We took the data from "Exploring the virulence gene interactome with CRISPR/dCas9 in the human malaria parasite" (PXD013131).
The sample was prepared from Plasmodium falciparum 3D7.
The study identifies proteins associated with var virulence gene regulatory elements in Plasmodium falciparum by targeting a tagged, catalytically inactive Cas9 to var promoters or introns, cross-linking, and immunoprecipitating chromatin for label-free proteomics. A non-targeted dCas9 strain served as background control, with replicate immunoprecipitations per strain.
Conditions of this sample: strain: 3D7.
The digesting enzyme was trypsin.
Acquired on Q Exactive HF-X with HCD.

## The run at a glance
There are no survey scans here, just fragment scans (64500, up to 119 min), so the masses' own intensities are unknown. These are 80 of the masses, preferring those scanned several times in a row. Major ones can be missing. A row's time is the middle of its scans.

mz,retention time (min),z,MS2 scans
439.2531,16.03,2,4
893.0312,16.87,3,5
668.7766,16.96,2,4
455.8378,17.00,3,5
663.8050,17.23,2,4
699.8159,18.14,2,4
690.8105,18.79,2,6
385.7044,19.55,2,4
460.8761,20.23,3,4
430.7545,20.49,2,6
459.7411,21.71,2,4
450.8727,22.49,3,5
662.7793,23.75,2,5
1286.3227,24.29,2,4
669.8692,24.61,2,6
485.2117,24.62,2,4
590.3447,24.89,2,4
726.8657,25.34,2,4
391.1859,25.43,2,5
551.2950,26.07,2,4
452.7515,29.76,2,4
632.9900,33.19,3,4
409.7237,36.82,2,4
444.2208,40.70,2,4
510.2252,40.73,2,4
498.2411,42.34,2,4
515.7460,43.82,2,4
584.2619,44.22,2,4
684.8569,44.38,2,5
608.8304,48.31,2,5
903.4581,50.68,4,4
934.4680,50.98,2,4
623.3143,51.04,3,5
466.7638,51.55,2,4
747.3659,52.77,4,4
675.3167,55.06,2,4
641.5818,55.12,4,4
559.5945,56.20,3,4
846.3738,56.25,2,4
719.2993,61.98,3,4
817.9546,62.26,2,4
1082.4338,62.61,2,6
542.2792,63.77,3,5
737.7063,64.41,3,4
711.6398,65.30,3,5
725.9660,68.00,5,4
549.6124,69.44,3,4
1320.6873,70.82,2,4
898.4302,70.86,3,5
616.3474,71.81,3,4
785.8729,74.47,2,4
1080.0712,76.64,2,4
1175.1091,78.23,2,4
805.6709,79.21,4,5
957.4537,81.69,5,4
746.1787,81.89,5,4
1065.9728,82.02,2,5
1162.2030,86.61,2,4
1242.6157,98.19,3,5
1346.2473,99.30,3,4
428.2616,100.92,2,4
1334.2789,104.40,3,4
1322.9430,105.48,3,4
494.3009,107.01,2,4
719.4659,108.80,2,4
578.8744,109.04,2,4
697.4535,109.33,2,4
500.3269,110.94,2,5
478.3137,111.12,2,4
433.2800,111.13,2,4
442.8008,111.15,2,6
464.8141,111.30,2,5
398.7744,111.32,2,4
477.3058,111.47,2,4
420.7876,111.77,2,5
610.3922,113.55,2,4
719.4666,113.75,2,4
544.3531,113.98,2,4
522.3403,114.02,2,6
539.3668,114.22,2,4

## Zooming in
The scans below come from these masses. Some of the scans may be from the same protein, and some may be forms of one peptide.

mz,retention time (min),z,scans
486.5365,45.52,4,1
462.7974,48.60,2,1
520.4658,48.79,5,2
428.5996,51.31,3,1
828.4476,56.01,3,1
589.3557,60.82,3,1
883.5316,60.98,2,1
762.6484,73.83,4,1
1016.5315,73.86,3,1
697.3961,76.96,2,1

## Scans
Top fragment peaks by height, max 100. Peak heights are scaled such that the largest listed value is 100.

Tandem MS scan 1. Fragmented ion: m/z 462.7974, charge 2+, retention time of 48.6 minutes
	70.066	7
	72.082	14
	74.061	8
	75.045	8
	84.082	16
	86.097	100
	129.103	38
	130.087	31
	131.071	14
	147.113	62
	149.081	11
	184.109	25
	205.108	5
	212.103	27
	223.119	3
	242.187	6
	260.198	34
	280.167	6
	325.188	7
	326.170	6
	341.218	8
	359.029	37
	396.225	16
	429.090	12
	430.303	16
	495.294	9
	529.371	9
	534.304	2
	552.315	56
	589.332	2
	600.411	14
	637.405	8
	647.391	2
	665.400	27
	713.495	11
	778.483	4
Explained peaks: 147.113 y1 +K, 260.198 y2 +I, 430.303 y4 +GI, 529.371 y5 +V, 600.411 y6 +A, 713.495 y7 +I, 212.103 b2 +QT[Dehydrated], 325.188 b3 +I, 396.225 b4 +A, 495.294 b5 +V, 552.315 b6 +G, 665.400 b7 +I, 778.483 b8 +I, 129.103 y1-H2O, 130.087 y1-NH3, 242.187 y2-H2O, 534.304 b6-H2O, 647.391 b7-H2O, 184.109 a2, 637.405 a7, 341.218 internal IAVG, 72.082 immonium V, 84.082 immonium K-NH3, 86.097 immonium L/I
Best hit: QT[Dehydrated]IAVGIIK (confidence 90%)
From: Elongation factor 1-alpha (PF3D7_1357000, Q8I0P6)

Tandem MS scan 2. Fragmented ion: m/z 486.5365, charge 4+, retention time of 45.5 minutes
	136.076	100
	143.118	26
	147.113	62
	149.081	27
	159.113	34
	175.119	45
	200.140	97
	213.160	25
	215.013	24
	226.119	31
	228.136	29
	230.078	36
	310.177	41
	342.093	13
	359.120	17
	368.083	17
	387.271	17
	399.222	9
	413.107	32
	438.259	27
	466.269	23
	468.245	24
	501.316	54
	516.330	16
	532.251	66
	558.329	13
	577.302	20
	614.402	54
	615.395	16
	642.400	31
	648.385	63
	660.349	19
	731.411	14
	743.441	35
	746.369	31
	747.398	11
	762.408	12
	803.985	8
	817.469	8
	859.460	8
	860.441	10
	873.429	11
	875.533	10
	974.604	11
Explained peaks: 147.113 y1 +K, 310.177 y2 +Y, 466.269 y4 +GV, 642.400 y11(2+), 532.251 b4, 660.349 b5 +K, 817.469 b14(2+), 577.302 y5-NH3, 648.385 precursor(3+), 136.076 immonium Y
Best hit: RPYDKPLRIPLQGVYK (confidence 85%)
From: Elongation factor 1-alpha (PF3D7_1357000, Q8I0P6)

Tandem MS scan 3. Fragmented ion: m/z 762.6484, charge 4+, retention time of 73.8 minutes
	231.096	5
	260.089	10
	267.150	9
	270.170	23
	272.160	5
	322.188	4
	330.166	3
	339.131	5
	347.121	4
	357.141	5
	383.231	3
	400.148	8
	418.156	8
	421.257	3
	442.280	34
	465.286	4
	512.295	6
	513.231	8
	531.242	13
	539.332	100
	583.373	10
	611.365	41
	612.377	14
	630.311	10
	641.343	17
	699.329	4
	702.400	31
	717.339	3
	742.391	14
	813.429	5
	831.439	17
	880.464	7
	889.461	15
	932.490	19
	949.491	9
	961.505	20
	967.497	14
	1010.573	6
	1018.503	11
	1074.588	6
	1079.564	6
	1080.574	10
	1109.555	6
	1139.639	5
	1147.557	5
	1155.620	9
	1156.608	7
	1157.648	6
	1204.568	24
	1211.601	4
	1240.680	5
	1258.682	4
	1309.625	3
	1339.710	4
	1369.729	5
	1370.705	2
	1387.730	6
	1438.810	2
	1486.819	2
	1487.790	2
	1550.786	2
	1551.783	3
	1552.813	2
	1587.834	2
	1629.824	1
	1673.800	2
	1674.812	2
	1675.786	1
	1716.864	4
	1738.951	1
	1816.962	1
Explained peaks: 442.280 y4, 539.332 y5 +P, 270.170 y5(2+), 702.400 y6 +Y, 831.439 y7 +E, 932.490 y8 +T, 1079.564 y9 +F, 260.089 b3 +SGD, 347.121 b4 +S, 418.156 b5 +A, 531.242 b6 +L, 630.311 b7 +V, 717.339 b8 +S, 1738.951 b17, 813.429 y7-H2O, 400.148 b5-H2O, 513.231 b6-H2O, 699.329 b8-H2O, 231.096 internal ET, 272.160 internal SAL, 330.166 internal SLE
Best hit: SGDSALVSLEPKKPMVVETFTEYPPLGR (confidence 90%)
From: Elongation factor 1-alpha (PF3D7_1357000, Q8I0P6)
Likely interfering peptide: RIGNAVPGDSIGEEFTGYVFR (3+), giving 322.188 y2, 421.257 y3, 512.295 b5, 611.365 b6, 641.343 y5, 742.391 y6, 880.464 b9, 889.461 y7, 967.497 b10, 1018.503 y8, 1204.568 y10

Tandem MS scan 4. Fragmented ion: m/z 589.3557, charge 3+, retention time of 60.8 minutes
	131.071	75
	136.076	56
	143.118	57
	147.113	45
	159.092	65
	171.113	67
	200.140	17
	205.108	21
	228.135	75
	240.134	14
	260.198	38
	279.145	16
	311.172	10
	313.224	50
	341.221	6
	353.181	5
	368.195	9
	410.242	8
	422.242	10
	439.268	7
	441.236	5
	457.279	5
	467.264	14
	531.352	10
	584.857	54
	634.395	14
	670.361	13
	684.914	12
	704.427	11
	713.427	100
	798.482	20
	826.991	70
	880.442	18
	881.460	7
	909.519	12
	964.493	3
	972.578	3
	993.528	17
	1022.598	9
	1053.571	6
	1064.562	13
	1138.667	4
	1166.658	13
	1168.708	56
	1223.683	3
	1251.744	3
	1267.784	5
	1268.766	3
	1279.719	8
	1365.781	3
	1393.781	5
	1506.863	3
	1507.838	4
Explained peaks: 147.113 y1 +K, 260.198 y2 +L, 531.352 y5 +TGI, 972.578 y9, 1168.708 y11 +PV, 584.857 y11(2+), 1267.784 y12 +V, 634.395 y12(2+), 684.914 y13(2+) +T, 713.427 y14(2+) +G, 798.482 y16(2+) +GI, 826.991 y17(2+) +G, 171.113 b2 +IG, 228.135 b3 +G, 341.221 b4 +I, 1393.781 b15, 1506.863 b16 +I, 704.427 y14-H2O(2+), 143.118 a2, 200.140 a3, 313.224 a4, 1365.781 a15
Best hit: IGGIGTVPVGRVETGILK (confidence 99%)
From: Elongation factor 1-alpha (PF3D7_1357000, Q8I0P6)

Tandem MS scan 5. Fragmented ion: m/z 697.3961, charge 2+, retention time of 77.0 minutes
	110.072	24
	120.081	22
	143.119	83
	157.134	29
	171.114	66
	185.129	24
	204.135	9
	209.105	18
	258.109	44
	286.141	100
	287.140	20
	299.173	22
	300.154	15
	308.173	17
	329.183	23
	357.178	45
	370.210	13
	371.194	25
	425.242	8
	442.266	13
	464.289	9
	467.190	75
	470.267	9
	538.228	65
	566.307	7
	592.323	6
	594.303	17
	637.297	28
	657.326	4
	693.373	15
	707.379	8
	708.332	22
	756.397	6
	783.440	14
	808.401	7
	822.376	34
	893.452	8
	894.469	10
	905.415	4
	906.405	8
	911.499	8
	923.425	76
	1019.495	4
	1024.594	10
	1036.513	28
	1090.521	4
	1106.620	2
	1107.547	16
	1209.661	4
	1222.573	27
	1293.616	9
Explained peaks: 204.135 y2 +GK, 464.289 y4 +LF, 783.440 y7 +GYV, 911.499 y8 +Q, 1024.594 y9 +L, 1209.661 y11 +NA, 185.129 b2 +AL, 299.173 b3 +N, 370.210 b4 +A, 894.469 y8-NH3, 157.134 a2, 120.081 immonium F
Best hit: ALNALQGYVLFGK (confidence 90%)
From: U1 small nuclear ribonucleoprotein A, putative (PF3D7_1306900, C0H5A4)

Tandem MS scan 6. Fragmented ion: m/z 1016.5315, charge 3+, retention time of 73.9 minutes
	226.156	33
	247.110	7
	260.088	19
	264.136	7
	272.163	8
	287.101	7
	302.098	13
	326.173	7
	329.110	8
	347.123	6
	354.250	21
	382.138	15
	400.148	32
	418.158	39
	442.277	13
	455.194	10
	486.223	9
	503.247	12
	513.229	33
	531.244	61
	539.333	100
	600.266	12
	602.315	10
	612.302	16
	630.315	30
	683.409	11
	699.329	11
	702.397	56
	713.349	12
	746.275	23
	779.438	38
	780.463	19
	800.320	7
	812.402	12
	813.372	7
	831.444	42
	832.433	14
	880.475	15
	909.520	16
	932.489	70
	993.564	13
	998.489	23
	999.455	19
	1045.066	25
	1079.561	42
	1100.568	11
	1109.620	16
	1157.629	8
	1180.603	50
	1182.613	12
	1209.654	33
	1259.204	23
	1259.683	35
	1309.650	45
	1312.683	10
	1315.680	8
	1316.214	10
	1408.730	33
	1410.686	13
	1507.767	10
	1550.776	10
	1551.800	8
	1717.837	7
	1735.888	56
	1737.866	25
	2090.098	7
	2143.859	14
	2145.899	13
The same neutral mass as scan 3, in a different charge state and at about the same time. The peaks in common include that scan's b6, b7, y4, y5, y6, y7, y8 and y9.
Explained peaks: 442.277 y4, 539.333 y5 +P, 702.397 y6 +Y, 831.444 y7 +E, 932.489 y8 +T, 1079.561 y9 +F, 1180.603 y10 +T, 1309.650 y11 +E, 1408.730 y12 +V, 1507.767 y13 +V, 1735.888 y15 +PM, 1045.066 y18(2+) +PKK, 1209.654 y21(2+) +SLE, 1259.204 y22(2+) +V, 260.088 b3 +SGD, 347.123 b4 +S, 418.158 b5 +A, 531.244 b6 +L, 630.315 b7 +V, 1717.837 y15-H2O, 1157.629 y20-NH3(2+), 329.110 b4-H2O, 400.148 b5-H2O, 513.229 b6-H2O, 612.302 b7-H2O, 699.329 b8-H2O, 812.402 b9-H2O, 1100.568 b21-NH3(2+), 503.247 a6, 602.315 a7, 226.156 internal PK, 272.163 internal SAL, 354.250 internal PKK
Best hit: SGDSALVSLEPKKPMVVETFTEYPPLGR (confidence 99%)
From: Elongation factor 1-alpha (PF3D7_1357000, Q8I0P6)

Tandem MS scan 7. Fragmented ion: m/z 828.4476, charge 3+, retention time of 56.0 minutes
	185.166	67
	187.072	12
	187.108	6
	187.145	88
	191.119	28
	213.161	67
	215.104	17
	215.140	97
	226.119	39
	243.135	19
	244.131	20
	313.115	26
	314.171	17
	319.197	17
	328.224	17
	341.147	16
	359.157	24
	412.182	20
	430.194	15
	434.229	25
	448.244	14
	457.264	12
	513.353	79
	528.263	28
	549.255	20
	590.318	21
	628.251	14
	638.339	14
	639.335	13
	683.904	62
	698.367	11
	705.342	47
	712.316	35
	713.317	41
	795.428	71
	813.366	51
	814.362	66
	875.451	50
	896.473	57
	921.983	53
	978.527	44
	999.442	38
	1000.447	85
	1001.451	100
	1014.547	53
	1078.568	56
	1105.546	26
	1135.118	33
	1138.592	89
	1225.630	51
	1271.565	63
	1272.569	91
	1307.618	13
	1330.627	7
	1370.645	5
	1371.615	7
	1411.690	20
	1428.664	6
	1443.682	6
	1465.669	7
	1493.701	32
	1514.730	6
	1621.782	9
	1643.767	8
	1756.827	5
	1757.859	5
Explained peaks: 513.353 y4, 683.904 y11(2+), 921.983 y15(2+), 978.527 y16(2+) +L, 1078.568 y18(2+) +EA, 1135.118 y19(2+) +I, 215.140 b2 +TL, 328.224 b3 +I, 457.264 b4 +E, 187.145 a2, 314.171 internal IEA
Best hit: TLIEALDTMEPPKRPYDKPLR (confidence 90%)
From: Elongation factor 1-alpha (PF3D7_1357000, Q8I0P6)

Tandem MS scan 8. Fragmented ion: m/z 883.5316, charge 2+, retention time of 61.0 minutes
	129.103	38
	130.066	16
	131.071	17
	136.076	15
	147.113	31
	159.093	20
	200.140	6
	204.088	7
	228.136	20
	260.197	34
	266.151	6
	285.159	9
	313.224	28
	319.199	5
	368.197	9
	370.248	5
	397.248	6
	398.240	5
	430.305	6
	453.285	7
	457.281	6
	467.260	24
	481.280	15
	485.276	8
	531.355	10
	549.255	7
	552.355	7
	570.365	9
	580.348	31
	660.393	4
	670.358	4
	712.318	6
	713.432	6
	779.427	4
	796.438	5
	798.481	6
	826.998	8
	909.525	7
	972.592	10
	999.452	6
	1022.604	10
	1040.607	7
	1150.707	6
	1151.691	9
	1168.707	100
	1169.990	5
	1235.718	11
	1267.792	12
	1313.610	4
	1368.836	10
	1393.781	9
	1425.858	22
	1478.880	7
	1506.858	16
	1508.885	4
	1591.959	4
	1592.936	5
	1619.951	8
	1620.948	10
Same neutral mass as scan 4, in a different charge state and at about the same time. Shared peaks include scan 4's y2, y5, y9, y11, y12, y14(2+), y16(2+) and y17(2+).
Explained peaks: 147.113 y1 +K, 260.197 y2 +L, 430.305 y4 +GI, 531.355 y5 +T, 660.393 y6 +E, 972.592 y9 +GRV, 1168.707 y11 +PV, 1267.792 y12 +V, 1368.836 y13 +T, 1425.858 y14 +G, 713.432 y14(2+), 798.481 y16(2+) +GI, 826.998 y17(2+) +G, 228.136 b3 +IGG, 398.240 b5 +IG, 1235.718 b13, 1393.781 b15 +TG, 1506.858 b16 +I, 1619.951 b17 +L, 129.103 y1-H2O, 1150.707 y11-H2O, 1151.691 y11-NH3, 481.280 b6-H2O, 580.348 b7-H2O, 200.140 a3, 370.248 a5, 1478.880 a16, 1591.959 a17, 285.159 internal GGIG, 397.248 internal TVPV, 1620.948 b17 iso1
Best hit: IGGIGTVPVGRVETGILK (confidence 99%)
From: Elongation factor 1-alpha (PF3D7_1357000, Q8I0P6)

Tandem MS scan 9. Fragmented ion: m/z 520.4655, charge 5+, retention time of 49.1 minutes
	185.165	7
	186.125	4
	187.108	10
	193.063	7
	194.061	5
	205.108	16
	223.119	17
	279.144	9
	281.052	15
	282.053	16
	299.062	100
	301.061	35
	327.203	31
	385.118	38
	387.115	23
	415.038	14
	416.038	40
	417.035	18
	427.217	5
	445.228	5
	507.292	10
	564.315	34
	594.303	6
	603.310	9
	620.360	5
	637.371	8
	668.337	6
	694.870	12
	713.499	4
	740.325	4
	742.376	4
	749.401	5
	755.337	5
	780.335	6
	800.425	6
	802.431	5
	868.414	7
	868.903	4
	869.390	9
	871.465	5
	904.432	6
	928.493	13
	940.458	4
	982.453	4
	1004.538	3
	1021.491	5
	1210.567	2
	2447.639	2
Explained peaks: 507.292 y4, 564.315 y5 +G, 187.108 b2 +SV, 940.458 b8, 904.432 b16(2+), 445.228 y8-NH3(2+)
Best hit: SVEMHKEVLEEARPGDNIGFNVK (confidence 60%)
From: Elongation factor 1-alpha (PF3D7_1357000, Q8I0P6), if the peptide is right

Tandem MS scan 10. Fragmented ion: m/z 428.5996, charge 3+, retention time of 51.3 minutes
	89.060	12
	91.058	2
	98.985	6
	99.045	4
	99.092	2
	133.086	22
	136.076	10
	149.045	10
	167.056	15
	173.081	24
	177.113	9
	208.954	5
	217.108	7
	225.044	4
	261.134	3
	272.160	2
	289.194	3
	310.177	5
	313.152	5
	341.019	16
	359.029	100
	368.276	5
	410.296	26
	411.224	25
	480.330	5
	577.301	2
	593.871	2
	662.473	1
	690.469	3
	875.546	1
Explained peaks: 310.177 y2 +YK, 593.871 y10(2+), 480.330 b4, 289.194 b5(2+) +P, 690.469 b6 +L, 875.546 b8 +QG, 577.301 y5-NH3, 662.473 a6, 136.076 immonium Y
Best hit: PLRIPLQGVYK (confidence 90%)
From: Elongation factor 1-alpha (PF3D7_1357000, Q8I0P6)

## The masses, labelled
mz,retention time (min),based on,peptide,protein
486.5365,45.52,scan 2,RPYDKPLRIPLQGVYK,Elongation factor 1-alpha (Q8I0P6)
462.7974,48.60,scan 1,QT[Dehydrated]IAVGIIK,Elongation factor 1-alpha (Q8I0P6)
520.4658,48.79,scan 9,SVEMHKEVLEEARPGDNIGFNVK (uncertain),"Elongation factor 1-alpha (Q8I0P6), if the peptide is right"
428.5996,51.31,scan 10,PLRIPLQGVYK,Elongation factor 1-alpha (Q8I0P6)
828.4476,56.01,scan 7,TLIEALDTMEPPKRPYDKPLR,Elongation factor 1-alpha (Q8I0P6)
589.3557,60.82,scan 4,IGGIGTVPVGRVETGILK,Elongation factor 1-alpha (Q8I0P6)
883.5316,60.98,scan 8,IGGIGTVPVGRVETGILK,Elongation factor 1-alpha (Q8I0P6)
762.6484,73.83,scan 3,SGDSALVSLEPKKPMVVETFTEYPPLGR,Elongation factor 1-alpha (Q8I0P6)
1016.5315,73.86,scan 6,SGDSALVSLEPKKPMVVETFTEYPPLGR,Elongation factor 1-alpha (Q8I0P6)
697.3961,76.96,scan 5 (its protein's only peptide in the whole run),ALNALQGYVLFGK,"U1 small nuclear ribonucleoprotein A, putative (C0H5A4) (rests on one peptide)"

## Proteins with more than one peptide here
- Scans 1, 2, 3, 4, 6, 7, 8 and 10: 6 peptides of Elongation factor 1-alpha (PF3D7_1357000, Q8I0P6). These scans cover residues 213-259, 382-409 and 417-425 of its 443 residues. Scan 9 may belong here too.